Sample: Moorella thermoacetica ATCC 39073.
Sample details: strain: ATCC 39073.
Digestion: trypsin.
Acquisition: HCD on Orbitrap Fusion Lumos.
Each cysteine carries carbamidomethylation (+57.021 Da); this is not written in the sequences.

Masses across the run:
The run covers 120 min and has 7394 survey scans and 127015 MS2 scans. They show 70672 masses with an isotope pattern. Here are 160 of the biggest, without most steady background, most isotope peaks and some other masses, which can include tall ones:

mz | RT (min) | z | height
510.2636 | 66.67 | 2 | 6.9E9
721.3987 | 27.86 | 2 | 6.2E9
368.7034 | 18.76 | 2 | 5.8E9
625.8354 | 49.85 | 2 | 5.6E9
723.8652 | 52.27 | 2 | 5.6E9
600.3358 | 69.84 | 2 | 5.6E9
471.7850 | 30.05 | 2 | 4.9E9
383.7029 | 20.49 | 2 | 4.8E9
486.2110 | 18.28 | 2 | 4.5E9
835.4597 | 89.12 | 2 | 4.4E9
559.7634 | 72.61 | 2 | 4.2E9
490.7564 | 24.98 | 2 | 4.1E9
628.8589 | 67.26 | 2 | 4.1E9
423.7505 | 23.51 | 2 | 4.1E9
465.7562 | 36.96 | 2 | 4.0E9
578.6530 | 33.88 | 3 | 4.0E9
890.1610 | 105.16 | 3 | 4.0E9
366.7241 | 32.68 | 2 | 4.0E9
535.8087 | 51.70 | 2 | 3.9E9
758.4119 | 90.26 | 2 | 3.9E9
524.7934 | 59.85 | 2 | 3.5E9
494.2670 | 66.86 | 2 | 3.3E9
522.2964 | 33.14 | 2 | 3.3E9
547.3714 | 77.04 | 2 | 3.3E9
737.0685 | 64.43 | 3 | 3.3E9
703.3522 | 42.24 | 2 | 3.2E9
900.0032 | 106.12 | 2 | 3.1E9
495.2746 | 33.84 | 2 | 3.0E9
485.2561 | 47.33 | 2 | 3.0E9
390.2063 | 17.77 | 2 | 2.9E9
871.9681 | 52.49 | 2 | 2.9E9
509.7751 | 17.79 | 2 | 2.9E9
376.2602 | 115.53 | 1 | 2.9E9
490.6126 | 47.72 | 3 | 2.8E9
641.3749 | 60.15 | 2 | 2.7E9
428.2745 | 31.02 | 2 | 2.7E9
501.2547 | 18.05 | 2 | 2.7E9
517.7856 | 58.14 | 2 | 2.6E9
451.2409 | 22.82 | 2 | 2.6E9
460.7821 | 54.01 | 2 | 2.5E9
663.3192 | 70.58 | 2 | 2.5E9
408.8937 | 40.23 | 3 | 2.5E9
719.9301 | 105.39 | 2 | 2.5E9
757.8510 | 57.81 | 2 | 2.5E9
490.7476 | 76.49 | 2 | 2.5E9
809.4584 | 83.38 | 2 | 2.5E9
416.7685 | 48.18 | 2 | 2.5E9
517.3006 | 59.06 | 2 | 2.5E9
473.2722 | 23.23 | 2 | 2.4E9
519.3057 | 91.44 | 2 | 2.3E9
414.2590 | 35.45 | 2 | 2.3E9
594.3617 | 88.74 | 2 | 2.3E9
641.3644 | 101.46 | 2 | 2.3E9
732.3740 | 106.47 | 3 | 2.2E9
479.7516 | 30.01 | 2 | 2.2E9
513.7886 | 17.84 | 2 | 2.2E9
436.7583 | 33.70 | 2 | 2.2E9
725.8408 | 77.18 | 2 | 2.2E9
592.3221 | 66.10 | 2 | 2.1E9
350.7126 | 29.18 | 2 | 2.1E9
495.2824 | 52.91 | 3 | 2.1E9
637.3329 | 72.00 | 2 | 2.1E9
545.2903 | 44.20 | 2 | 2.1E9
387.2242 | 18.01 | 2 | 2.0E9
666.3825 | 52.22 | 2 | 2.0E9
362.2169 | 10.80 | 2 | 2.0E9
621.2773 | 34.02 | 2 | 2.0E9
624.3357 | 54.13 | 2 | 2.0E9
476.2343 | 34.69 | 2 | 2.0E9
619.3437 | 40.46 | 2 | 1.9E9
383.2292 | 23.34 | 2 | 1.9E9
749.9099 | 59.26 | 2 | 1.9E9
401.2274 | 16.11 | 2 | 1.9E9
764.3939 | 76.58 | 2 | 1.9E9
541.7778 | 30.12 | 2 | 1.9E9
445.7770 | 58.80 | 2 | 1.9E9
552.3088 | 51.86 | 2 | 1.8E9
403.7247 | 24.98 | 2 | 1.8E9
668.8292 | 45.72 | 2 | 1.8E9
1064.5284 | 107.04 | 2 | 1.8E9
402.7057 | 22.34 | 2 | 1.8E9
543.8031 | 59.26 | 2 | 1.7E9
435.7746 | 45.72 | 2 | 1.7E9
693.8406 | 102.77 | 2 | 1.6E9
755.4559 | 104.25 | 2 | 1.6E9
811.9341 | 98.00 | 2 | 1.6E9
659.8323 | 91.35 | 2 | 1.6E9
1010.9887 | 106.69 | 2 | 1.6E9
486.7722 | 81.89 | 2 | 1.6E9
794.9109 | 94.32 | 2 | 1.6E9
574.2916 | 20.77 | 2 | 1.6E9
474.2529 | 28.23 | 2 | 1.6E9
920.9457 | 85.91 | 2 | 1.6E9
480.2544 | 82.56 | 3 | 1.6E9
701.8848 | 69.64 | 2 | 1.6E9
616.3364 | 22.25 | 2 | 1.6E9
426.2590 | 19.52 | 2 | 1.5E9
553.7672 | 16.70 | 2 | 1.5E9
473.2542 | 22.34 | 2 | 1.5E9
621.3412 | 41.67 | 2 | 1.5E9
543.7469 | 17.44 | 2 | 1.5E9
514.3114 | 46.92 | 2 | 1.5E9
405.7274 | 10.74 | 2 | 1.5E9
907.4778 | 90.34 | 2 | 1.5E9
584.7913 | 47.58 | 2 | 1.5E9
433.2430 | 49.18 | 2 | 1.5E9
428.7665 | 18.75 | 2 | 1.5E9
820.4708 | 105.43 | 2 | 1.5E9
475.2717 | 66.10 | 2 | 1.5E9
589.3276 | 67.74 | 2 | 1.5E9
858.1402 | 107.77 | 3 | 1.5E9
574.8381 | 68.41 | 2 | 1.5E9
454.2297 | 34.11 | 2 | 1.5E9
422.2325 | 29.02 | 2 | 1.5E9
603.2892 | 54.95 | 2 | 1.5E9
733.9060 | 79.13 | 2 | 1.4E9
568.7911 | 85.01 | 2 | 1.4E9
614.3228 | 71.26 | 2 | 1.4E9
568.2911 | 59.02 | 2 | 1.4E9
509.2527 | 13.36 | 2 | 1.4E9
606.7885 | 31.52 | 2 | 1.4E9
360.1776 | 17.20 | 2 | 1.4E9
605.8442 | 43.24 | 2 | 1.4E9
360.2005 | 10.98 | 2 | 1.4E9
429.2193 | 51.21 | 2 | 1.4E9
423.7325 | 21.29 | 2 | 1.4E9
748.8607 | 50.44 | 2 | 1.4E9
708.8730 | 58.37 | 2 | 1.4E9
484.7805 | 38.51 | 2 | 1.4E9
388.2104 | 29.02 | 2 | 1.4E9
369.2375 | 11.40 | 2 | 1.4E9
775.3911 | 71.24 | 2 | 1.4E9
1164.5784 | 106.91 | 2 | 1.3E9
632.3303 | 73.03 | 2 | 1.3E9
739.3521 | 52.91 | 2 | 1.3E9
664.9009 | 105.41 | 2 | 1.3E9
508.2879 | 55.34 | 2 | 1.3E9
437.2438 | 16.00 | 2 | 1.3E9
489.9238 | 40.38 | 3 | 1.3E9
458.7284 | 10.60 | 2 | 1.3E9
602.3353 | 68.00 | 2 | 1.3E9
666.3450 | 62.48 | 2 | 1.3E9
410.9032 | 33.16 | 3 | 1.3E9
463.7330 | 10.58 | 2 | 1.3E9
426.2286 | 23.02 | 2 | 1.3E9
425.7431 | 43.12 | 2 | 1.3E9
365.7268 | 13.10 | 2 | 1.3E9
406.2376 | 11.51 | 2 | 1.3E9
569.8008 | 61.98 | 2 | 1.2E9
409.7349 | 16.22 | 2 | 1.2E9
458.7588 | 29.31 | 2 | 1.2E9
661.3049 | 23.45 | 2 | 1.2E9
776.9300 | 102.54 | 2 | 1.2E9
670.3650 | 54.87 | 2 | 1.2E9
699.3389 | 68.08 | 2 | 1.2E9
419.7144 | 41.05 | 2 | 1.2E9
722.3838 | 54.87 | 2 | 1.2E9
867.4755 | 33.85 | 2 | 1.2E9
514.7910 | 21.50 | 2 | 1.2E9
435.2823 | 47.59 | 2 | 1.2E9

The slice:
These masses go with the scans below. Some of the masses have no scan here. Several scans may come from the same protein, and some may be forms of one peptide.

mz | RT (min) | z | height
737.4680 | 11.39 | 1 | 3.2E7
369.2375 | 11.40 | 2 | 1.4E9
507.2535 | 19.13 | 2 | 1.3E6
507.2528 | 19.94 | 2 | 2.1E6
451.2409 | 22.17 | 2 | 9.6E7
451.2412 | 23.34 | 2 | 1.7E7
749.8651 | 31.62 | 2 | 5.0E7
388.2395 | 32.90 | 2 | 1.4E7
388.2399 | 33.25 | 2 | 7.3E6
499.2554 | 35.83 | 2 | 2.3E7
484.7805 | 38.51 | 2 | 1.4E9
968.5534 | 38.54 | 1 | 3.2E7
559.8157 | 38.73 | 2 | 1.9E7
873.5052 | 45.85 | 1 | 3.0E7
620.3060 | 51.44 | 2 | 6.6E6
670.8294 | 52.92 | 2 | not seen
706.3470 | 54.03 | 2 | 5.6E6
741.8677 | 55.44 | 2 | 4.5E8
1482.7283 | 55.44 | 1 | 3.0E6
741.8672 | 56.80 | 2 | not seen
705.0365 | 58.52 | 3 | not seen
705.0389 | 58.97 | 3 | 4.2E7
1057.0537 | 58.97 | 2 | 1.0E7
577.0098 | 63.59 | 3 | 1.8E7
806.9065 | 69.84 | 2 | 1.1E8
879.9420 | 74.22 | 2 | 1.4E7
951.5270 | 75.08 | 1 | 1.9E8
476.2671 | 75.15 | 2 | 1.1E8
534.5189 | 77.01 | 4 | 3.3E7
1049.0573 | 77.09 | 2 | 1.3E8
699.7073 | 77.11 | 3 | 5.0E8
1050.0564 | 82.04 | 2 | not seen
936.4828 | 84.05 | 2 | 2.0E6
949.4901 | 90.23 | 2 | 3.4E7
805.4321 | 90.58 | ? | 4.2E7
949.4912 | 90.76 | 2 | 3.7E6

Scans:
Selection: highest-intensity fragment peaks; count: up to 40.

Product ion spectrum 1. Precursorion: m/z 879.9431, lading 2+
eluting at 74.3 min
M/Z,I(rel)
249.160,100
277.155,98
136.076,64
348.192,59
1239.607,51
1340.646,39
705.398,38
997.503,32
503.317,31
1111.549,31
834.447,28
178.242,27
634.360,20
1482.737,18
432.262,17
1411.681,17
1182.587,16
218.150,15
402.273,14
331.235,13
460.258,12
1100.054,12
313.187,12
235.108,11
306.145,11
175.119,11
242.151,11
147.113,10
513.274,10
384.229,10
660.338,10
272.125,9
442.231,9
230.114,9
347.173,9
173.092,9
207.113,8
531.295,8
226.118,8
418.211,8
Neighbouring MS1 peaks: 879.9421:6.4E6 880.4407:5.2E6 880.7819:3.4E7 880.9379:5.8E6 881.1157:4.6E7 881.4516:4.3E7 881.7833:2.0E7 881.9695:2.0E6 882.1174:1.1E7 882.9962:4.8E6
Proposed peptides:
* LYAATGANYEAMTALAK - 99%
Assignments: 136.076 -> immonium Y, 147.113 -> y1, 173.092 -> internal AT, 207.113 -> internal YA-CO, 218.150 -> y2, 230.114 -> internal ATG, 235.108 -> internal YA, 249.160 -> a2, 277.155 -> b2, 306.145 -> internal YAA, 331.235 -> y3, 348.192 -> b3, 402.273 -> y4, 503.317 -> y5, 634.360 -> y6, 705.398 -> y7, 834.447 -> y8, 997.503 -> y9, 1111.549 -> y10, 1182.587 -> y11, 1239.607 -> y12, 1340.646 -> y13, 1411.681 -> y14, 1482.737 -> y15

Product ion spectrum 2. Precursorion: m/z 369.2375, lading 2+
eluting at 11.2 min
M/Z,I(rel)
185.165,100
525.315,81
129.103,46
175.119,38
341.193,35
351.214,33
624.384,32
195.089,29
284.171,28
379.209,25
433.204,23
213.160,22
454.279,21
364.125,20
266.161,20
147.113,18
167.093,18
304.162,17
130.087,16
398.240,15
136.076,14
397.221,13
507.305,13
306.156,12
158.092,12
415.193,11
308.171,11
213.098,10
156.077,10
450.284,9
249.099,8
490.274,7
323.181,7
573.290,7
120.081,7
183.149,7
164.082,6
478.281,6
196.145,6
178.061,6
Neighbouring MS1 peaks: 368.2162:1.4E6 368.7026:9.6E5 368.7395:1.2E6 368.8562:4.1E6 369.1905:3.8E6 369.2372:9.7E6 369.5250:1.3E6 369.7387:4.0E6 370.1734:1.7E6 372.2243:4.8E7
Proposed peptides:
* IVALGHK - 95%
Assignments: 129.103 -> y1-H2O, 130.087 -> y1-NH3, 147.113 -> y1, 167.093 -> internal GH-CO, 185.165 -> a2, 195.089 -> internal GH, 213.160 -> b2, 266.161 -> y2-H2O, 284.171 -> y2, 308.171 -> internal LGH, 323.181 -> y3-H2O, 341.193 -> y3, 379.209 -> internal ALGH, 454.279 -> y4, 525.315 -> y5, 624.384 -> y6

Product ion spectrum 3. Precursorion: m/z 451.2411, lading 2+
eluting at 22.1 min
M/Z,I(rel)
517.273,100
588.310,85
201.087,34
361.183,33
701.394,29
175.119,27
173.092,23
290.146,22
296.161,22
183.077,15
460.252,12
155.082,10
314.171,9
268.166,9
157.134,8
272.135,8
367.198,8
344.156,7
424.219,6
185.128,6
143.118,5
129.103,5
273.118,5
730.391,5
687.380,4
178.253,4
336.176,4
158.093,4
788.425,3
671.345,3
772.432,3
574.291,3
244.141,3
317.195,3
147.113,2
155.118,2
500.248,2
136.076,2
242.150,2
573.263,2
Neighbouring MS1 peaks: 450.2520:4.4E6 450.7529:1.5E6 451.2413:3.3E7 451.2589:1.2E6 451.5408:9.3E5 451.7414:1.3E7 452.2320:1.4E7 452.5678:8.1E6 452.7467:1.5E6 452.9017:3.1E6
Proposed peptides:
* EALAGVADR - 99%
Assignments: 157.134 -> internal AL-CO, 158.093 -> y1-NH3, 173.092 -> a2, 175.119 -> y1, 183.077 -> b2-H2O, 185.128 -> internal AL, 201.087 -> b2, 242.150 -> internal LAG, 272.135 -> y2-H2O, 273.118 -> y2-NH3, 290.146 -> y2, 296.161 -> b3-H2O, 314.171 -> b3, 344.156 -> y3-NH3, 361.183 -> y3, 367.198 -> b4-H2O, 424.219 -> b5-H2O, 460.252 -> y4, 500.248 -> y5-NH3, 517.273 -> y5, 588.310 -> y6, 701.394 -> y7, 772.432 -> y8

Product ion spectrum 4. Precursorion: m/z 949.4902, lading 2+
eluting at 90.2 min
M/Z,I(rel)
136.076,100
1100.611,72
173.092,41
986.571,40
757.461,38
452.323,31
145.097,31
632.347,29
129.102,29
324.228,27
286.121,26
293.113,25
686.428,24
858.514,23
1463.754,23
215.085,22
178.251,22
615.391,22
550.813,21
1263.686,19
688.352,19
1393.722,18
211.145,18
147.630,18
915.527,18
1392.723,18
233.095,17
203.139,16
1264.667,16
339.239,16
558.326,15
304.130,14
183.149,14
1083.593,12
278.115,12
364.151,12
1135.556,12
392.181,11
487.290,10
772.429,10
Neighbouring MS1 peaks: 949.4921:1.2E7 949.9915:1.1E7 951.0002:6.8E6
Proposed peptides:
* KPLLYAATGANYEAMTAL - 99%
Assignments: 136.076 -> immonium Y, 145.097 -> internal AT-CO, 173.092 -> internal AT, 183.149 -> internal PL-CO, 203.139 -> y2, 211.145 -> internal PL, 215.085 -> internal MT-H2O, 233.095 -> internal MT, 278.115 -> internal NY, 293.113 -> internal YE, 324.228 -> internal PLL, 339.239 -> b3, 364.151 -> internal YEA, 452.323 -> b4, 487.290 -> internal PLLY, 550.813 -> b11^2, 558.326 -> internal PLLYA, 615.391 -> b5, 632.347 -> b12^2, 686.428 -> b6, 688.352 -> b13-NH3^2, 757.461 -> b7, 858.514 -> b8, 915.527 -> b9, 986.571 -> b10, 1083.593 -> b11-NH3, 1100.611 -> b11, 1263.686 -> b12, 1392.723 -> b13, 1393.722 -> b13 isotope, 1463.754 -> b14

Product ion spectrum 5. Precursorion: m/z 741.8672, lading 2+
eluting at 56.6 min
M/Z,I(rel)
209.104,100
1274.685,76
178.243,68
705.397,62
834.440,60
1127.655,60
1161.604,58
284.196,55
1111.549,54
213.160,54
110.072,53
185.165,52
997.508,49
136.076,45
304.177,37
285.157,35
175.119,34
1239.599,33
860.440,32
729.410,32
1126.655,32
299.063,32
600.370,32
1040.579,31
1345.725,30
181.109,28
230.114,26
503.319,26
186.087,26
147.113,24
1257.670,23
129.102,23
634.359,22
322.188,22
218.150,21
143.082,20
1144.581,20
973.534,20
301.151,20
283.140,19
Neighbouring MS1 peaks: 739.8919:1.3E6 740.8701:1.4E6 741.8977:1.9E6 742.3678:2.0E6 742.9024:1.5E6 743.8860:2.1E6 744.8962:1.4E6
Against scan 1, the neutral mass is about 276.15 Da lighter. Shared peaks include scan 1's y2, y5, y6, y7, y8, y9, y10 and y12.
Proposed peptides:
* AATGANYEAMTALAK - 99%
Assignments: 129.102 -> y1-H2O, 136.076 -> immonium Y, 143.082 -> b2, 147.113 -> y1, 218.150 -> y2, 230.114 -> internal ATG, 283.140 -> b4-H2O, 301.151 -> b4, 503.319 -> y5, 634.359 -> y6, 705.397 -> y7, 834.440 -> y8, 997.508 -> y9, 1111.549 -> y10, 1239.599 -> y12

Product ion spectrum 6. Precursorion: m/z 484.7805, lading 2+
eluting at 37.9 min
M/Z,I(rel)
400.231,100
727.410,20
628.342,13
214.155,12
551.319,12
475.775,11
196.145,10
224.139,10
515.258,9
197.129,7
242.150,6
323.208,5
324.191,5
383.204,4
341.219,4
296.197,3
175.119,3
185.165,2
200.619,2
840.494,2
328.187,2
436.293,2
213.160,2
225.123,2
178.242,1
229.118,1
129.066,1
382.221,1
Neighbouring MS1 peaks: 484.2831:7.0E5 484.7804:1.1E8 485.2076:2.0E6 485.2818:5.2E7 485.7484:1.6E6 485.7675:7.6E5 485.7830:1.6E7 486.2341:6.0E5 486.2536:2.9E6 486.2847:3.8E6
Proposed peptides:
* QLVLDPGAR - 99%
Assignments: 129.066 -> internal GA, 175.119 -> y1, 185.165 -> internal LV-CO, 200.619 -> y4^2, 213.160 -> internal LV, 214.155 -> a2, 224.139 -> b2-H2O, 225.123 -> b2-NH3, 229.118 -> internal LD, 242.150 -> b2, 323.208 -> b3-H2O, 324.191 -> b3-NH3, 328.187 -> internal VLD, 341.219 -> b3, 382.221 -> y4-H2O, 383.204 -> y4-NH3, 400.231 -> y4, 436.293 -> b4-H2O, 475.775 -> parent-H2O^2, 515.258 -> y5, 551.319 -> b5-H2O, 628.342 -> y6, 727.410 -> y7, 840.494 -> y8

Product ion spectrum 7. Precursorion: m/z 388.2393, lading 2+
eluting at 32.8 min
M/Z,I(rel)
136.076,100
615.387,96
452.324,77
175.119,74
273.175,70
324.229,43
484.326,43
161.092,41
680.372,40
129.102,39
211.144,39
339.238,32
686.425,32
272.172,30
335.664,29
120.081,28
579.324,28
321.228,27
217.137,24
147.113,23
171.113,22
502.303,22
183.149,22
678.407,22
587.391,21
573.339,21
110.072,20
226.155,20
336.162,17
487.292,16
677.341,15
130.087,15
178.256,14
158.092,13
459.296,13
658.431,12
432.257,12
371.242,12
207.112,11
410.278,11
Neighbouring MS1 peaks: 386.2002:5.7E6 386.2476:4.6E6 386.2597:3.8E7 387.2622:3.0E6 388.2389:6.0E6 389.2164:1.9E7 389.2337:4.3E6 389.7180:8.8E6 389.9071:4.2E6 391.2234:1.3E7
Against scan 4, the neutral mass is about 1122.50 Da lighter. Shared peaks include scan 4's b3, b4, b5 and b6.
Proposed peptides:
* KPLLYAA - 95%
Assignments: 136.076 -> immonium Y, 161.092 -> y2, 226.155 -> b2, 321.228 -> b3-H2O, 324.229 -> internal PLL, 339.238 -> b3, 452.324 -> b4, 487.292 -> internal PLLY, 587.391 -> a5, 615.387 -> b5, 658.431 -> a6, 686.425 -> b6

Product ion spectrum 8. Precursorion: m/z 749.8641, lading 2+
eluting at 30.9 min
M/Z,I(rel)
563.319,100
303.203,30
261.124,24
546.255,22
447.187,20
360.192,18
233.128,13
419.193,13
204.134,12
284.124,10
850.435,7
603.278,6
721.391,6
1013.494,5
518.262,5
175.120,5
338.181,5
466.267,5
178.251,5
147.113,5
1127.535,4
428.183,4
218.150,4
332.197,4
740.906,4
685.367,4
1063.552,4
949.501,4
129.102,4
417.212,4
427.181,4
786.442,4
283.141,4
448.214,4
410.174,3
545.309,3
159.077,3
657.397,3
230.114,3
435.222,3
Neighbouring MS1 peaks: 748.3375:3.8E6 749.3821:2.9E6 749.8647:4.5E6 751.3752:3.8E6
Against scan 5, the neutral mass is about 15.99 Da heavier. Recurring here: that scan's y1 and y2. Moved by the same mass: scan 5's y7 to 721.391, y8 to 850.435, y9 to 1013.494, y10 to 1127.535.
Proposed peptides:
* AATGANYEAM(+15.99)TALAK - 90%
Assignments: 129.102 -> y1-H2O, 147.113 -> y1, 218.150 -> y2, 283.141 -> b4-H2O, 417.212 -> y8-NH3^2, 657.397 -> y7-CH4SO, 721.391 -> y7, 850.435 -> y8, 949.501 -> y9-CH4SO, 1013.494 -> y9, 1127.535 -> y10

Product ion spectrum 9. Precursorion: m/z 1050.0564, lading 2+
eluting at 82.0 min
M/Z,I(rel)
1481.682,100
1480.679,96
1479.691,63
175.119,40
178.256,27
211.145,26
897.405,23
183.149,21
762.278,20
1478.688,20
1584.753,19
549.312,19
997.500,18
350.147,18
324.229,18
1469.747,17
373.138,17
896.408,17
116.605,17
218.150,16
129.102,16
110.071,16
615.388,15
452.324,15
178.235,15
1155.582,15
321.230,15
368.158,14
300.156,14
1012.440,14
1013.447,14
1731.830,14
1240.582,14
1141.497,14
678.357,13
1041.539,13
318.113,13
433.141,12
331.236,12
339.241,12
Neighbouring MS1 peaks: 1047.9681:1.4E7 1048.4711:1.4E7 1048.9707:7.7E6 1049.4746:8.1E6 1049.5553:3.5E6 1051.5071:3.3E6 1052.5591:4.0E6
Proposed peptides:
* KPLLYAATGAN(+0.98)YEAMTALAK at M+1 - 70%
* KPLLYAATGANYEAMTALAK at M+2 - 20%
The 1 Da shift has two readings: isotope or deamidation.
Assignments (first sequence): 129.102 -> y1-H2O, 218.150 -> y2, 321.230 -> b3-H2O, 331.236 -> y3, 339.241 -> b3, 452.324 -> b4, 615.388 -> b5, 997.500 -> y9, 1240.582 -> y12

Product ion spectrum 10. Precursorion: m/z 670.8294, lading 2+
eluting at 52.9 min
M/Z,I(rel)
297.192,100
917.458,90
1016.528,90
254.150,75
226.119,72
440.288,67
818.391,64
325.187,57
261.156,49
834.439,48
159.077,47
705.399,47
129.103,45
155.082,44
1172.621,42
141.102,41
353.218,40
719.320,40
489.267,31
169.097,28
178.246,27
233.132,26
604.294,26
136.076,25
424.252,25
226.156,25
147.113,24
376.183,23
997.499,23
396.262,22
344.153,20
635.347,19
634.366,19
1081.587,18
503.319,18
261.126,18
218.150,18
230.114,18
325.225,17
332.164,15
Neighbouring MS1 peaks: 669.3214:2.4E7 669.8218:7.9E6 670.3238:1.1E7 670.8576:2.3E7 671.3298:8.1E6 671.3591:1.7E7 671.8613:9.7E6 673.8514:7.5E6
Relative to scan 5, this peptide measures about 142.08 Da lighter. Shared peaks include scan 5's y1, y2, y5, y6, y7, y8 and y9. Moved by the same mass: that scan's b4 to 159.077 (b2 here).
Proposed peptides:
* TGANYEAMTALAK - 99%
Assignments: 129.103 -> y1-H2O, 136.076 -> immonium Y, 147.113 -> y1, 159.077 -> b2, 218.150 -> y2, 230.114 -> b3, 344.153 -> b4, 503.319 -> y5, 634.366 -> y6, 705.399 -> y7, 834.439 -> y8, 997.499 -> y9

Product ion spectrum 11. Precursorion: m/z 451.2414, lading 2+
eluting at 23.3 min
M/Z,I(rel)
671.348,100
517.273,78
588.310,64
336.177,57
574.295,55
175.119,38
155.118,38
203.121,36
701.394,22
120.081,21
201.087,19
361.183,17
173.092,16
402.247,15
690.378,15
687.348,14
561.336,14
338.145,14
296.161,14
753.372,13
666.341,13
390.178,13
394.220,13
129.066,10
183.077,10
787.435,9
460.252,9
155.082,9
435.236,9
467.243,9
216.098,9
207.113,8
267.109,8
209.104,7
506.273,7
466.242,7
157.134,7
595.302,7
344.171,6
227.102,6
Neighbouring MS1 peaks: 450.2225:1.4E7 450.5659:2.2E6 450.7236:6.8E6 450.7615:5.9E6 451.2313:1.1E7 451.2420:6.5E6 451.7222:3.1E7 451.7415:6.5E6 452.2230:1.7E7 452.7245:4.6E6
Same precursor as scan 3. Shared peaks include scan 3's b2, y1, y3, y4, y5, y6 and y7.
Proposed peptides:
* EALAGVADR - 99%
Assignments: 173.092 -> a2, 175.119 -> y1, 183.077 -> b2-H2O, 201.087 -> b2, 296.161 -> b3-H2O, 361.183 -> y3, 460.252 -> y4, 517.273 -> y5, 588.310 -> y6, 701.394 -> y7

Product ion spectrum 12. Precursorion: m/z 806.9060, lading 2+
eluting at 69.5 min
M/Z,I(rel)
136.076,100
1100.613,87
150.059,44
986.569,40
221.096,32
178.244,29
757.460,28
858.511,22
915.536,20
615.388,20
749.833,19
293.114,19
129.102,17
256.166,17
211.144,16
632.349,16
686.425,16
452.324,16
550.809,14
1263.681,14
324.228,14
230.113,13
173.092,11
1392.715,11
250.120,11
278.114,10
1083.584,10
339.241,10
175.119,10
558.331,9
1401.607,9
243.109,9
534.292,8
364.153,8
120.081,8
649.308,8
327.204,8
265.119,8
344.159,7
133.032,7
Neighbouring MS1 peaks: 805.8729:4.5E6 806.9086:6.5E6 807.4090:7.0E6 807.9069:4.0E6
Compared with scan 4, this peptide measures about 285.17 Da lighter. Recurring here: that scan's b7, b8, b9, b10, b11, b11^2, b12 and b13.
Proposed peptides:
* KPLLYAATGANYEAM - 99%
Assignments: 136.076 -> immonium Y, 150.059 -> y1, 173.092 -> internal AT, 211.144 -> internal PL, 221.096 -> y2, 230.113 -> internal ATG, 243.109 -> internal GAN, 250.120 -> internal NY-CO, 265.119 -> internal YE-CO, 278.114 -> internal NY, 293.114 -> internal YE, 324.228 -> internal PLL, 339.241 -> b3, 344.159 -> internal TGAN, 364.153 -> internal YEA, 452.324 -> b4, 550.809 -> b11^2, 558.331 -> internal PLLYA, 615.388 -> b5, 686.425 -> b6, 757.460 -> b7, 858.511 -> b8, 915.536 -> b9, 986.569 -> b10, 1083.584 -> b11-NH3, 1100.613 -> b11, 1263.681 -> b12, 1392.715 -> b13

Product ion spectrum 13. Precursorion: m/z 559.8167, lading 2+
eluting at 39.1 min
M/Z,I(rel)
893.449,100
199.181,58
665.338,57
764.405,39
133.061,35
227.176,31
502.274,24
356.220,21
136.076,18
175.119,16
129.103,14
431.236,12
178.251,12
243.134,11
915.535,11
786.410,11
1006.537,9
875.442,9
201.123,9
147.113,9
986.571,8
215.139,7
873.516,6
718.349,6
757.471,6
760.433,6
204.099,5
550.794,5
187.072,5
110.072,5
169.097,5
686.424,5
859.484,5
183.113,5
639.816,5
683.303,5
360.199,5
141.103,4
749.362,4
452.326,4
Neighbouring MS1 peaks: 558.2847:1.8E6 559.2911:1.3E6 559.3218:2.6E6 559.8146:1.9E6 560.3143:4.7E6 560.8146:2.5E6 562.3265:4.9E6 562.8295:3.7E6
Compared with scan 12, the neutral mass is about 494.18 Da lighter. Recurring here: that scan's b4, b6, b7, b9 and b10.
Proposed peptides:
* KPLLYAATGAN - 99%
Assignments: 133.061 -> y1, 136.076 -> immonium Y, 187.072 -> y2-NH3, 204.099 -> y2, 452.326 -> b4, 686.424 -> b6, 757.471 -> b7, 915.535 -> b9, 986.571 -> b10

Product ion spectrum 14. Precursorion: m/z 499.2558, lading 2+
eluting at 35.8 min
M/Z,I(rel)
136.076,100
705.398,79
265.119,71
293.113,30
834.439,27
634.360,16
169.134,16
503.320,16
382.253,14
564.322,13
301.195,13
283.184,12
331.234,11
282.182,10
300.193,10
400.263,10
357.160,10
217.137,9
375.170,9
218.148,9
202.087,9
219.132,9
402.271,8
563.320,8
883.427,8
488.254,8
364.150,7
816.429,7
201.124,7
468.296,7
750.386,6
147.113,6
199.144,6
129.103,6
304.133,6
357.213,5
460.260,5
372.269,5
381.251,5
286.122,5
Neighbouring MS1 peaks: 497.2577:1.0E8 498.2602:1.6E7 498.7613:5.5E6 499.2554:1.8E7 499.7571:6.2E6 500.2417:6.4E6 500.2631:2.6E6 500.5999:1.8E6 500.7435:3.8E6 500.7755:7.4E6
Relative to scan 10, the neutral mass is about 343.15 Da lighter. Recurring here: that scan's y1, y2, y5, y6, y7 and y8.
Proposed peptides:
* YEAMTALAK - 99%
Assignments: 129.103 -> y1-H2O, 136.076 -> immonium Y, 147.113 -> y1, 201.124 -> y2-NH3, 218.148 -> y2, 265.119 -> a2, 286.122 -> internal AMT-H2O, 293.113 -> b2, 304.133 -> internal AMT, 331.234 -> y3, 357.213 -> internal TALA, 364.150 -> b3, 375.170 -> internal AMTA, 402.271 -> y4, 503.320 -> y5, 634.360 -> y6, 705.398 -> y7, 816.429 -> y8-H2O, 834.439 -> y8

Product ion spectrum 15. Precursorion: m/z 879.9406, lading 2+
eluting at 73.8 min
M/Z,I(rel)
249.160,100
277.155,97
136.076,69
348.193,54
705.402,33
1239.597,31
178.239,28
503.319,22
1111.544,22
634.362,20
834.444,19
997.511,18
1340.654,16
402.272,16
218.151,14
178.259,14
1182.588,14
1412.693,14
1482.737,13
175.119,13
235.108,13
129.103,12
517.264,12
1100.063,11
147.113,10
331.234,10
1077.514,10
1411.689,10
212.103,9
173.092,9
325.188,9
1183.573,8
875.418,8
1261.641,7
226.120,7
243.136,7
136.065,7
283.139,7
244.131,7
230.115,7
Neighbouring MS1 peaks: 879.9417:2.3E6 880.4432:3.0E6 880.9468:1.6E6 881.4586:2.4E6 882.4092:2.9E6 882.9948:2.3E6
Same precursor as scan 1. The peaks in common include that scan's y8, y9, y10, y11, y12, y13, y14 and y15.
Proposed peptides:
* LYAATGANYEAMTALAK - 99%
Assignments: 129.103 -> y1-H2O, 136.076 -> immonium Y, 147.113 -> y1, 173.092 -> internal AT, 212.103 -> internal ATG-H2O, 218.151 -> y2, 226.120 -> internal AAT-H2O, 230.115 -> internal ATG, 235.108 -> internal YA, 244.131 -> internal AAT, 249.160 -> a2, 277.155 -> b2, 331.234 -> y3, 348.193 -> b3, 402.272 -> y4, 503.319 -> y5, 634.362 -> y6, 705.402 -> y7, 834.444 -> y8, 997.511 -> y9, 1111.544 -> y10, 1182.588 -> y11, 1239.597 -> y12, 1340.654 -> y13, 1411.689 -> y14, 1412.693 -> y14 isotope, 1482.737 -> y15

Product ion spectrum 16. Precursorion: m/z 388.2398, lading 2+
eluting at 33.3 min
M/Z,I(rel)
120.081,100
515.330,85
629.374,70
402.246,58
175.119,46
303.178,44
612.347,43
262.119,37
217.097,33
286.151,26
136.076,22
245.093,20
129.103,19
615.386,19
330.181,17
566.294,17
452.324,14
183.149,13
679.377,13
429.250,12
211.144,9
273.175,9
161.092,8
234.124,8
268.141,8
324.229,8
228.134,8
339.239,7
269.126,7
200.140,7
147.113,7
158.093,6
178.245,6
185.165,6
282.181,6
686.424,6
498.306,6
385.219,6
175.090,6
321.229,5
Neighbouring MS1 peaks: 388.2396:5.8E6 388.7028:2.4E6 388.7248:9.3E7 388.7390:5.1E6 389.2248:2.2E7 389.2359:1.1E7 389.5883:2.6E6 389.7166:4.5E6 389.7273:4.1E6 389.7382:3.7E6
Same neutral mass and time as scan 7, whose b3, b4, b5, b6 and y2 recur. So this is probably the same peptide, although on its own this scan gives no match.
Proposed peptides: unknown

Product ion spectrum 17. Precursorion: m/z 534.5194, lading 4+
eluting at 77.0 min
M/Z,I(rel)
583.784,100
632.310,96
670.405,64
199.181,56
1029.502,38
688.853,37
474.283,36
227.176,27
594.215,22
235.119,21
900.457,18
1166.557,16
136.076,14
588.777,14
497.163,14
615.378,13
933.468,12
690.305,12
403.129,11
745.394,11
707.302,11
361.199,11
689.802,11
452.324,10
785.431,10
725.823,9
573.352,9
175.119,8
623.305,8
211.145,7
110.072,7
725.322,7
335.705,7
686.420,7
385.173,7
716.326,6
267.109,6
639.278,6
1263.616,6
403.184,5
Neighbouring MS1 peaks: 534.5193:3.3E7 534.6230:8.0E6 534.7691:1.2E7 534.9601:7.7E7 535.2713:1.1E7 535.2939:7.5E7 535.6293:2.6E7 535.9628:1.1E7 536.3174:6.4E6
Proposed peptides:
* KPLLYAATGANYEAMTALAK with a calcium ion in place of two protons (+37.947 Da) (unlocalised) - 40%
* other - 60%
Assignments: 136.076 -> immonium Y, 452.324 -> b4, 615.378 -> b5, 639.278 -> y12^2, 686.420 -> b6, 689.802 -> y13^2, 690.305 -> y13^2 isotope, 716.326 -> y14-H2O^2, 725.322 -> y14^2, 725.823 -> y14^2 isotope

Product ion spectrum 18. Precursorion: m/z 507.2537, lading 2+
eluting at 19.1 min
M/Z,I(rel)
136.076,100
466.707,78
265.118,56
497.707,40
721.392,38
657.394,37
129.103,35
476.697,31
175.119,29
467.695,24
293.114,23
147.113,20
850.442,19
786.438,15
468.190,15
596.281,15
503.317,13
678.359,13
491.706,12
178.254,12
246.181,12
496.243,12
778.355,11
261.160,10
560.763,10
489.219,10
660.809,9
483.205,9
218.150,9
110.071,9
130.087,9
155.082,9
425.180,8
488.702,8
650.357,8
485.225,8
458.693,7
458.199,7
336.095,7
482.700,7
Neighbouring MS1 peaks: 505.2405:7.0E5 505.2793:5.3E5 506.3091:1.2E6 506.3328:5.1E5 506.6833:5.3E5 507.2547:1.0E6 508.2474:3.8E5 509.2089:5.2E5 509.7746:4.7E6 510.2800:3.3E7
Against scan 14, the neutral mass is about 16.00 Da heavier. Shared peaks include that scan's b2, y1, y2 and y5. Shifted by that mass: scan 14's y6 to 650.357, y7 to 721.392, y8 to 850.442.
Proposed peptides:
* YEAM(+15.99)TALAK - 99%
Assignments: 129.103 -> y1-H2O, 130.087 -> y1-NH3, 136.076 -> immonium Y, 147.113 -> y1, 218.150 -> y2, 265.118 -> a2, 293.114 -> b2, 503.317 -> y5, 650.357 -> y6, 657.394 -> y7-CH4SO, 721.392 -> y7, 786.438 -> y8-CH4SO, 850.442 -> y8

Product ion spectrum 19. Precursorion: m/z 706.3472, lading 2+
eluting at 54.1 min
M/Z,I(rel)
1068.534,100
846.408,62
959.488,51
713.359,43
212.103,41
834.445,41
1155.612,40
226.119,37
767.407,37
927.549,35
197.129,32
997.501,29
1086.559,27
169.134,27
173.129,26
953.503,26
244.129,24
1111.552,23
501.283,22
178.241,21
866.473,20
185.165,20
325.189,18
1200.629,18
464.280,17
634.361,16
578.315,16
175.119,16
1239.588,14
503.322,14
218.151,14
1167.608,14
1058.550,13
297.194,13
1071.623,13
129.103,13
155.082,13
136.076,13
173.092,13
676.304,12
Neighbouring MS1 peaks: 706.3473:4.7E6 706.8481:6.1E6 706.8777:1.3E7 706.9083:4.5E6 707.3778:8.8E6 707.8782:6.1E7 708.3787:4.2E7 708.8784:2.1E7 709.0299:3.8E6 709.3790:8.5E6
Against scan 10, the neutral mass is about 71.04 Da heavier. The peaks in common include scan 10's y2, y5, y6, y8 and y9.
Proposed peptides:
* ATGANYEAMTALAK - 99%
Assignments: 129.103 -> y1-H2O, 136.076 -> immonium Y, 155.082 -> b2-H2O, 173.092 -> b2, 212.103 -> b3-H2O, 218.151 -> y2, 503.322 -> y5, 634.361 -> y6, 834.445 -> y8, 997.501 -> y9, 1111.552 -> y10, 1239.588 -> y12

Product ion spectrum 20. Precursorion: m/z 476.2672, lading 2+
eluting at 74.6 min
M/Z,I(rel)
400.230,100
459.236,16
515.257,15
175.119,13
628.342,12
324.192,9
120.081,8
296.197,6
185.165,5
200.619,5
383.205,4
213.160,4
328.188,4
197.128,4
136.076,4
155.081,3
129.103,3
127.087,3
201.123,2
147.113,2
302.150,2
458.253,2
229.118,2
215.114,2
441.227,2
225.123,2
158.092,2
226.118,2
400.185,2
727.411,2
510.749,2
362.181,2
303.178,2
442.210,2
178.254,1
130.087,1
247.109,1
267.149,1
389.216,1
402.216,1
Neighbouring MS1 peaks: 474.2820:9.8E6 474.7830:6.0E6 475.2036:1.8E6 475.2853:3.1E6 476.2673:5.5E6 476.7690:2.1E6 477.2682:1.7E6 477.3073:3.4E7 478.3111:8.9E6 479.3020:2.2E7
Against scan 6, this peptide measures about 17.03 Da lighter. Shared peaks include scan 6's y1, y4, y4^2, y5, y6 and y7. Shifted by that mass: that scan's b2 to 225.123, b3 to 324.192.
Proposed peptides:
* (-17.03)-QLVLDPGAR - 99%
Assignments: 127.087 -> internal PG-CO, 155.081 -> internal PG, 158.092 -> y1-NH3, 175.119 -> y1, 185.165 -> internal LV-CO, 197.128 -> a2, 200.619 -> y4^2, 201.123 -> internal LD-CO, 213.160 -> internal LV, 225.123 -> b2, 226.118 -> internal PGA, 229.118 -> internal LD, 296.197 -> a3, 303.178 -> y3, 324.192 -> b3, 328.188 -> internal VLD, 383.205 -> y4-NH3, 400.230 -> y4, 515.257 -> y5, 628.342 -> y6, 727.411 -> y7

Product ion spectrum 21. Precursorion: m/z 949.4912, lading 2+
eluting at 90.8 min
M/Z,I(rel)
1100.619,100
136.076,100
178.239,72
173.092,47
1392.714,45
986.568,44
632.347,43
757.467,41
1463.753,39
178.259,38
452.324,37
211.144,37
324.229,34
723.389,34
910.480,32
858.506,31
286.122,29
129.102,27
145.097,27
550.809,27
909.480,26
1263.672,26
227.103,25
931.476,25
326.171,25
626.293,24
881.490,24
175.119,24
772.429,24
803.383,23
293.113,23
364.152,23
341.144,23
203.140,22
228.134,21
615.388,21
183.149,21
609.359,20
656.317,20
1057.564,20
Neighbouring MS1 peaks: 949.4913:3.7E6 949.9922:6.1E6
Same precursor as scan 4. Shared peaks include that scan's b10, b11, b11^2, b12, b12^2, b13, b14 and y2.
Proposed peptides:
* KPLLYAATGANYEAMTAL - 99%
Assignments: 136.076 -> immonium Y, 145.097 -> internal AT-CO, 173.092 -> internal AT, 183.149 -> internal PL-CO, 203.140 -> y2, 211.144 -> internal PL, 293.113 -> internal YE, 324.229 -> internal PLL, 364.152 -> internal YEA, 452.324 -> b4, 550.809 -> b11^2, 615.388 -> b5, 632.347 -> b12^2, 757.467 -> b7, 858.506 -> b8, 986.568 -> b10, 1100.619 -> b11, 1263.672 -> b12, 1392.714 -> b13, 1463.753 -> b14

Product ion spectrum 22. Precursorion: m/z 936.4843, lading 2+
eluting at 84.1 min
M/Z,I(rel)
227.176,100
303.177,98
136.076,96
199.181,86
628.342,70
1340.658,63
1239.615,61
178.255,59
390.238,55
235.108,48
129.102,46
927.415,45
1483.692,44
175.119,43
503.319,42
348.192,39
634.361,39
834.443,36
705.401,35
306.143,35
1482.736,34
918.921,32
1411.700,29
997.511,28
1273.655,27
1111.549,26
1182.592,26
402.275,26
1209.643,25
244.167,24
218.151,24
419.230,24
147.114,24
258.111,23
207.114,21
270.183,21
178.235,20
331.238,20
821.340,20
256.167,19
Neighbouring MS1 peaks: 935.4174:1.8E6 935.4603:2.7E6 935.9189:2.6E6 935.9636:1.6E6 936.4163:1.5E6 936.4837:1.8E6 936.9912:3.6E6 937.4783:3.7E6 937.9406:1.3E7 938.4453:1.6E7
Relative to scan 1, the neutral mass is about 113.08 Da heavier. Recurring here: that scan's y8, y9, y10, y11, y12, y13, y14 and y15. Moved by the same mass: that scan's b2 to 390.238 (b3 here).
Proposed peptides:
* LLYAATGANYEAMTALAK - 99%
Assignments: 129.102 -> y1-H2O, 136.076 -> immonium Y, 147.114 -> y1, 199.181 -> a2, 207.114 -> internal YA-CO, 218.151 -> y2, 227.176 -> b2, 235.108 -> internal YA, 256.167 -> internal ALA, 331.238 -> y3, 348.192 -> internal LYA, 390.238 -> b3, 402.275 -> y4, 419.230 -> internal LYAA, 503.319 -> y5, 634.361 -> y6, 705.401 -> y7, 834.443 -> y8, 997.511 -> y9, 1111.549 -> y10, 1182.592 -> y11, 1239.615 -> y12, 1340.658 -> y13, 1411.700 -> y14, 1482.736 -> y15

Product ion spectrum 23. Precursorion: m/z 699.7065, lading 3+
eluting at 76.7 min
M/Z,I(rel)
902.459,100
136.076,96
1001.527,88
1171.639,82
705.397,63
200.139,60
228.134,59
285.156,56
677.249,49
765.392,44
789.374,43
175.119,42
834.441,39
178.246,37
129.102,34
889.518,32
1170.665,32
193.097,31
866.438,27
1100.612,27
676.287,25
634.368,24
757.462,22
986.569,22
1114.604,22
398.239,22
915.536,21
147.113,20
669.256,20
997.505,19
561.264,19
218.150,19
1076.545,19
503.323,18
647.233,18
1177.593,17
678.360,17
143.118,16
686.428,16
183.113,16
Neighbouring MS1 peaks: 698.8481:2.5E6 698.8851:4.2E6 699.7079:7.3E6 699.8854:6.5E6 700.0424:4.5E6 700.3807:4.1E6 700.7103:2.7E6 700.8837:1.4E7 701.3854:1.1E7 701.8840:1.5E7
Against scan 21, this peptide measures about 199.13 Da heavier. The peaks in common include that scan's b7, b10 and b11.
Proposed peptides:
* KPLLYAATGANYEAMTALAK - 99%
Assignments: 129.102 -> y1-H2O, 136.076 -> immonium Y, 147.113 -> y1, 200.139 -> y2-H2O, 218.150 -> y2, 503.323 -> y5, 686.428 -> b6, 705.397 -> y7, 757.462 -> b7, 834.441 -> y8, 915.536 -> b9, 986.569 -> b10, 997.505 -> y9, 1100.612 -> b11

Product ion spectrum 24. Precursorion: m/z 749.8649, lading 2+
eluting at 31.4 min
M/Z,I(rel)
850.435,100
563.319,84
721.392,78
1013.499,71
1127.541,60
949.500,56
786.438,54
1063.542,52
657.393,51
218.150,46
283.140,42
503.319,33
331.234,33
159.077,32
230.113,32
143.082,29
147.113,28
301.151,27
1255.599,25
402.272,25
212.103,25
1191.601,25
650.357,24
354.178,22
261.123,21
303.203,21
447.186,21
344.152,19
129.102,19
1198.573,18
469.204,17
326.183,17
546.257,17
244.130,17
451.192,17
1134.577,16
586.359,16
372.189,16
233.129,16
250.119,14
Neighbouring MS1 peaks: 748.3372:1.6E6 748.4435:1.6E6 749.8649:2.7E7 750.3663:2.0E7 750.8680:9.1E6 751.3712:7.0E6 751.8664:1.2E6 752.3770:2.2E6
Same precursor as scan 8 and at about the same time. The peaks in common include that scan's y1, y2, y7, y8, y9 and y10.
Proposed peptides:
* AATGANYEAM(+15.99)TALAK - 99%
Assignments: 129.102 -> y1-H2O, 143.082 -> b2, 147.113 -> y1, 159.077 -> internal TG, 212.103 -> internal ATG-H2O, 218.150 -> y2, 230.113 -> internal ATG, 244.130 -> b3, 283.140 -> b4-H2O, 301.151 -> b4, 331.234 -> y3, 354.178 -> b5-H2O, 372.189 -> b5, 402.272 -> y4, 469.204 -> b6-NH3, 503.319 -> y5, 586.359 -> y6-CH4SO, 650.357 -> y6, 657.393 -> y7-CH4SO, 721.392 -> y7, 786.438 -> y8-CH4SO, 850.435 -> y8, 949.500 -> y9-CH4SO, 1013.499 -> y9, 1063.542 -> y10-CH4SO, 1127.541 -> y10, 1134.577 -> y11-CH4SO, 1191.601 -> y12-CH4SO, 1198.573 -> y11, 1255.599 -> y12

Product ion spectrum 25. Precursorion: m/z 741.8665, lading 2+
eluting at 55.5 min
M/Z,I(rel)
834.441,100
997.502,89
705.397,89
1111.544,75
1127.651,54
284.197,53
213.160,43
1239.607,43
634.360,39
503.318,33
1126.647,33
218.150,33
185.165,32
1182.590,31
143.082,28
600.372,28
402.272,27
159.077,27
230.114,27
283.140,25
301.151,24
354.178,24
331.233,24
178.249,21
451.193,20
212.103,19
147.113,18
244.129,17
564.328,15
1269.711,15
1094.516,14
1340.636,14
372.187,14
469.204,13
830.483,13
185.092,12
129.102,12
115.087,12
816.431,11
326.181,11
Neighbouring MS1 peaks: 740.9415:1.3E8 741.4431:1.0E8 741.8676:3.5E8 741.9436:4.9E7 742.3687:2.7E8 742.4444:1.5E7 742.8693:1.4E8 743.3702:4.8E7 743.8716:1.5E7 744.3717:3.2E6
The same precursor as scan 5. Recurring here: that scan's y2, y5, y6, y7, y8, y9, y10 and y12.
Proposed peptides:
* AATGANYEAMTALAK - 99%
Assignments: 115.087 -> a2, 129.102 -> y1-H2O, 143.082 -> b2, 147.113 -> y1, 159.077 -> internal TG, 212.103 -> internal ATG-H2O, 218.150 -> y2, 230.114 -> internal ATG, 244.129 -> b3, 283.140 -> b4-H2O, 301.151 -> b4, 331.233 -> y3, 354.178 -> b5-H2O, 372.187 -> b5, 402.272 -> y4, 469.204 -> b6-NH3, 503.318 -> y5, 634.360 -> y6, 705.397 -> y7, 816.431 -> y8-H2O, 834.441 -> y8, 997.502 -> y9, 1094.516 -> y10-NH3, 1111.544 -> y10, 1182.590 -> y11, 1239.607 -> y12

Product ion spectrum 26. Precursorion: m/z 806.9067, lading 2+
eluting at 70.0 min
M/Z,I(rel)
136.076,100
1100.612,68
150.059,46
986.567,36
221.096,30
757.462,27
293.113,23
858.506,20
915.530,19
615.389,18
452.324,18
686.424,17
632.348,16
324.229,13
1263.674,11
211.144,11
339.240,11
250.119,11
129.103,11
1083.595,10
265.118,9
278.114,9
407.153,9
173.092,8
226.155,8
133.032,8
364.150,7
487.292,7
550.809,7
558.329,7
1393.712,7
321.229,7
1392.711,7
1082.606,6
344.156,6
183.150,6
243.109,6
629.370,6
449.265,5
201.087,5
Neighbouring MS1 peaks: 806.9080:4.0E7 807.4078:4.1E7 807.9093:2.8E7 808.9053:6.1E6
Same precursor as scan 12 and at about the same time. Recurring here: that scan's b9, b10, b11, b11^2, b12, b13, y1 and y2.
Proposed peptides:
* KPLLYAATGANYEAM - 99%
Assignments: 136.076 -> immonium Y, 150.059 -> y1, 173.092 -> internal AT, 183.150 -> internal PL-CO, 201.087 -> internal EA, 211.144 -> internal PL, 221.096 -> y2, 226.155 -> b2, 243.109 -> internal GAN, 250.119 -> internal NY-CO, 265.118 -> internal YE-CO, 278.114 -> internal NY, 293.113 -> internal YE, 321.229 -> b3-H2O, 324.229 -> internal PLL, 339.240 -> b3, 344.156 -> internal TGAN, 364.150 -> internal YEA, 449.265 -> b9-H2O^2, 452.324 -> b4, 487.292 -> internal PLLY, 550.809 -> b11^2, 558.329 -> internal PLLYA, 615.389 -> b5, 629.370 -> internal PLLYAA, 686.424 -> b6, 757.462 -> b7, 858.506 -> b8, 915.530 -> b9, 986.567 -> b10, 1082.606 -> b11-H2O, 1083.595 -> b11-NH3, 1100.612 -> b11, 1263.674 -> b12, 1392.711 -> b13, 1393.712 -> b13 isotope

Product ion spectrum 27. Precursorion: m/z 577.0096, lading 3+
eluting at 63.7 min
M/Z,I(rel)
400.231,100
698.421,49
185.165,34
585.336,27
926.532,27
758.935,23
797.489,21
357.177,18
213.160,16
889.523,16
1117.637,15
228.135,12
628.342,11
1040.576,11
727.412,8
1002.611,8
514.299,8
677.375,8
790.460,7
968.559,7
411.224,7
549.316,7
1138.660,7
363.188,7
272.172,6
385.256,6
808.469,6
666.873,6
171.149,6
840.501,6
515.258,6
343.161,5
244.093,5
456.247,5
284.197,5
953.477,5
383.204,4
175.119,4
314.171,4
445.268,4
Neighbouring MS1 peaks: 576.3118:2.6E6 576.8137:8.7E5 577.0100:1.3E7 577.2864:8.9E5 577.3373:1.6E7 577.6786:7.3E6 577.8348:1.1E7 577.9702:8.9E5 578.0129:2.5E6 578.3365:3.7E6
Compared with scan 6, this peptide measures about 760.46 Da heavier. Recurring here: scan 6's y1, y4, y5, y6, y7 and y8. Shifted by that mass: scan 6's b2 to 1002.611 (b9 here).
Proposed peptides:
* IVALGHK(+42.01)QLVLDPGAR - 90%
Assignments: 175.119 -> y1, 185.165 -> a2, 213.160 -> b2, 284.197 -> b3, 383.204 -> y4-NH3, 400.231 -> y4, 445.268 -> b8^2, 515.258 -> y5, 549.316 -> internal HK(+42.01)QL, 628.342 -> y6, 666.873 -> y12^2, 727.412 -> y7, 758.935 -> y14^2, 808.469 -> y15^2, 840.501 -> y8, 889.523 -> b8, 968.559 -> y9, 1002.611 -> b9, 1138.660 -> y10

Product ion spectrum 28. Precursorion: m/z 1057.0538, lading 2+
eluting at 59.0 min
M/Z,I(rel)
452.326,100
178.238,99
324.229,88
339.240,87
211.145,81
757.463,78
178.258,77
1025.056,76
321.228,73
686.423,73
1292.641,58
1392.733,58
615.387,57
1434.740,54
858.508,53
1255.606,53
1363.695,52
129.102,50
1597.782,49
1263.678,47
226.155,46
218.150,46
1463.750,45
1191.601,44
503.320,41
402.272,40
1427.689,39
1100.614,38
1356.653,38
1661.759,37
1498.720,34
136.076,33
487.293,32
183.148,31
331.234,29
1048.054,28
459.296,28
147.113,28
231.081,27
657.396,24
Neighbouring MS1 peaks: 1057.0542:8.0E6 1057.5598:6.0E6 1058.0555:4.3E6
Compared with scan 23, this peptide measures about 16.00 Da heavier. Shared peaks include scan 23's b6, b7, b11, y1, y2 and y5.
Proposed peptides:
* KPLLYAATGANYEAM(+15.99)TALAK - 99%
Assignments: 129.102 -> y1-H2O, 136.076 -> immonium Y, 147.113 -> y1, 183.148 -> internal PL-CO, 211.145 -> internal PL, 218.150 -> y2, 226.155 -> b2, 321.228 -> b3-H2O, 324.229 -> internal PLL, 331.234 -> y3, 339.240 -> b3, 402.272 -> y4, 452.326 -> b4, 487.293 -> internal PLLY, 503.320 -> y5, 615.387 -> b5, 657.396 -> y7-CH4SO, 686.423 -> b6, 757.463 -> b7, 858.508 -> b8, 1025.056 -> parent-CH4SO^2, 1048.054 -> parent-H2O^2, 1100.614 -> b11, 1191.601 -> y12-CH4SO, 1255.606 -> y12, 1263.678 -> b12, 1356.653 -> y13, 1363.695 -> y14-CH4SO, 1392.733 -> b13, 1427.689 -> y14, 1463.750 -> b14, 1498.720 -> y15, 1597.782 -> y16-CH4SO

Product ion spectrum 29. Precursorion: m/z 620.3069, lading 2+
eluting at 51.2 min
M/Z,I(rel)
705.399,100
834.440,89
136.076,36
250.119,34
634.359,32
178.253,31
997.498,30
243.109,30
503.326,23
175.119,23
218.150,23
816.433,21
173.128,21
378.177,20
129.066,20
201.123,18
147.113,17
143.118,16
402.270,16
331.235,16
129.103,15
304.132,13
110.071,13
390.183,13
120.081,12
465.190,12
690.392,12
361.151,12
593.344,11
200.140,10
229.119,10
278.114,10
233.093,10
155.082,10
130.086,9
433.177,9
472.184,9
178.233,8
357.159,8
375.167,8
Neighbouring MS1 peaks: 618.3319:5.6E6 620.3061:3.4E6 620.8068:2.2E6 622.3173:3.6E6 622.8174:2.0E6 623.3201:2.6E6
Compared with scan 10, this peptide measures about 101.04 Da lighter. Recurring here: that scan's y1, y2, y6, y7, y8 and y9. Shifted by that mass: scan 10's b3 to 129.066 (b2 here), b4 to 243.109 (b3 here), y5 to 402.270 (y4 here).
Proposed peptides:
* GANYEAMTALAK - 99%
Assignments: 129.066 -> b2, 129.103 -> y1-H2O, 130.086 -> y1-NH3, 136.076 -> immonium Y, 147.113 -> y1, 200.140 -> y2-H2O, 201.123 -> y2-NH3, 218.150 -> y2, 243.109 -> b3, 250.119 -> internal NY-CO, 278.114 -> internal NY, 304.132 -> internal AMT, 331.235 -> y3, 375.167 -> internal AMTA, 402.270 -> y4, 433.177 -> internal EAMT, 634.359 -> y6, 705.399 -> y7, 816.433 -> y8-H2O, 834.440 -> y8, 997.498 -> y9

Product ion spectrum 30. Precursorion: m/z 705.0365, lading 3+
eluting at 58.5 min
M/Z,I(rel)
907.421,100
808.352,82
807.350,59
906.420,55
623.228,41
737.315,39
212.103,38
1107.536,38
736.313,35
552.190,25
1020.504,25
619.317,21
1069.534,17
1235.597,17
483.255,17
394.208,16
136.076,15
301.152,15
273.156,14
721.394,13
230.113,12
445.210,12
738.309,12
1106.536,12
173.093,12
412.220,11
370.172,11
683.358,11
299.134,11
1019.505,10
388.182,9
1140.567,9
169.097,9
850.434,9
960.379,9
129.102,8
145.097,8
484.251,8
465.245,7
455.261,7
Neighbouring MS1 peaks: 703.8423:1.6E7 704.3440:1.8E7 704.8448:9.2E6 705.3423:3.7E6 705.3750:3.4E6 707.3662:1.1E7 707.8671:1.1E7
Proposed peptides:
* KPLLYAATGANYEAM(+15.99)TALAK - 60%
* other - 40%
Assignments: 129.102 -> y1-H2O, 136.076 -> immonium Y, 721.394 -> y7, 850.434 -> y8

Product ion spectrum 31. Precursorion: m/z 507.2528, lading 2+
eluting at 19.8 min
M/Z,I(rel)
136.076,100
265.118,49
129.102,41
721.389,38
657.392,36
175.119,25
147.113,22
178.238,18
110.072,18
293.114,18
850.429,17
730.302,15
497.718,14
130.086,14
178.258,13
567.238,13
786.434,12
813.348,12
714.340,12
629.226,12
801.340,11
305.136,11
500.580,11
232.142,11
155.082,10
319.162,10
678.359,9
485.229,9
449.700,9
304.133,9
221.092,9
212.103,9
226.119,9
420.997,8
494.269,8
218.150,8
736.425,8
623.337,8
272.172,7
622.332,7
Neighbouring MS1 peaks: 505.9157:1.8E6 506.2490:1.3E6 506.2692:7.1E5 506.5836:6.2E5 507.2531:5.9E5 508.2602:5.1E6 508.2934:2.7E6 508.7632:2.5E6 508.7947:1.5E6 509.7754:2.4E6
The same precursor as scan 18. Recurring here: scan 18's b2, y1, y2, y7 and y8.
Proposed peptides:
* YEAM(+15.99)TALAK - 99%
Assignments: 129.102 -> y1-H2O, 130.086 -> y1-NH3, 136.076 -> immonium Y, 147.113 -> y1, 218.150 -> y2, 265.118 -> a2, 293.114 -> b2, 657.392 -> y7-CH4SO, 721.389 -> y7, 786.434 -> y8-CH4SO, 850.429 -> y8

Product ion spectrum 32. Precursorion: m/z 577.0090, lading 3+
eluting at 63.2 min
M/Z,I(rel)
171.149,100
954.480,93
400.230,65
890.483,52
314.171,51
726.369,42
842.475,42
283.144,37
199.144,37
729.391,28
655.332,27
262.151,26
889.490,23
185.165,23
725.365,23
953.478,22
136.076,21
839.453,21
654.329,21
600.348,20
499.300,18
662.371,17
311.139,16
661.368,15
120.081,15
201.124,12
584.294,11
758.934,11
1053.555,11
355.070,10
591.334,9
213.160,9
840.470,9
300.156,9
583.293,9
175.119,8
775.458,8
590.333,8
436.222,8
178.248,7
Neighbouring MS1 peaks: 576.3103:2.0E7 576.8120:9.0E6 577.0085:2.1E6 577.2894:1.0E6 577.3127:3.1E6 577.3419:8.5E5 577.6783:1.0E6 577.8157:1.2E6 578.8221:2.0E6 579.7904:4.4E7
Proposed peptides: no confident match

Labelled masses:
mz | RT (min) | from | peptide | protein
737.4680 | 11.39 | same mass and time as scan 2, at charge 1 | IVALGHK | acsC
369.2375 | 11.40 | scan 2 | IVALGHK | acsC
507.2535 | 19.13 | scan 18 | YEAM(+15.99)TALAK | acsC
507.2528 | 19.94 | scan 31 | YEAM(+15.99)TALAK | acsC
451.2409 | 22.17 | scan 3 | EALAGVADR | acsC
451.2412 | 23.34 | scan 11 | EALAGVADR | acsC
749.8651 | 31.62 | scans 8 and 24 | AATGANYEAM(+15.99)TALAK | acsC
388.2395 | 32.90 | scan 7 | KPLLYAA | acsC
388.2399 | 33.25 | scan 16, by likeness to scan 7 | KPLLYAA | acsC
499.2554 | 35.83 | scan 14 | YEAMTALAK | acsC
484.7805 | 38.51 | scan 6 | QLVLDPGAR | acsC
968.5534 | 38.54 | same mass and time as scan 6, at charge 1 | QLVLDPGAR | acsC
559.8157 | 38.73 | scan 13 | KPLLYAATGAN | acsC
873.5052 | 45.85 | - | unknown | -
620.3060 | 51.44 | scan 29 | GANYEAMTALAK | acsC
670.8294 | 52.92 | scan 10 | TGANYEAMTALAK | acsC
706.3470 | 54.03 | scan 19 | ATGANYEAMTALAK | acsC
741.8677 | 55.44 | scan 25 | AATGANYEAMTALAK | acsC
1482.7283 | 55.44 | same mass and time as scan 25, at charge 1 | AATGANYEAMTALAK | acsC
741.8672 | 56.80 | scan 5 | AATGANYEAMTALAK | acsC
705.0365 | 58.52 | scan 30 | KPLLYAATGANYEAM(+15.99)TALAK (uncertain) | acsC, if the peptide is right
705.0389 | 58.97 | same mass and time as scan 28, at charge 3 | KPLLYAATGANYEAM(+15.99)TALAK | acsC
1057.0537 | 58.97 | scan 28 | KPLLYAATGANYEAM(+15.99)TALAK | acsC
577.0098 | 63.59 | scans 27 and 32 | IVALGHK(+42.01)QLVLDPGAR | acsC
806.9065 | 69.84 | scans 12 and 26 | KPLLYAATGANYEAM | acsC
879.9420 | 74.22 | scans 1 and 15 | LYAATGANYEAMTALAK | acsC
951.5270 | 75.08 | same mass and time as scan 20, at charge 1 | (-17.03)-QLVLDPGAR | acsC
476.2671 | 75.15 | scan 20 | (-17.03)-QLVLDPGAR | acsC
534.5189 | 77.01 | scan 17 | KPLLYAATGANYEAMTALAK and a calcium ion in place of two protons (+37.947 Da), position not fixed by the fragments (only a guess) | acsC, if the peptide is right
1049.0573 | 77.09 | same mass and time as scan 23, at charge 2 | KPLLYAATGANYEAMTALAK | acsC
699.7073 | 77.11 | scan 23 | KPLLYAATGANYEAMTALAK | acsC
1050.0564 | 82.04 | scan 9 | KPLLYAATGAN(+0.98)YEAMTALAK at M+1 (uncertain) | acsC
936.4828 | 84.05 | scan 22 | LLYAATGANYEAMTALAK | acsC
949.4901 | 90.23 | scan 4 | KPLLYAATGANYEAMTAL | acsC
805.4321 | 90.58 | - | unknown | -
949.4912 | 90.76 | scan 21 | KPLLYAATGANYEAMTAL | acsC

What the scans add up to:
- Scans 1, 2, 3, 4, 5, 6, 7, 8, 9, 10, 11, 12, 13, 14, 15, 18, 19, 20, 21, 22, 23, 24, 25, 26, 27, 28, 29 and 31: 16 peptides of Corrinoid/iron-sulfur protein large subunit (acsC, Q07340). These scans cover residues 170-198 and 221-236 of its 446 residues. Scans 17 and 30 may belong here too.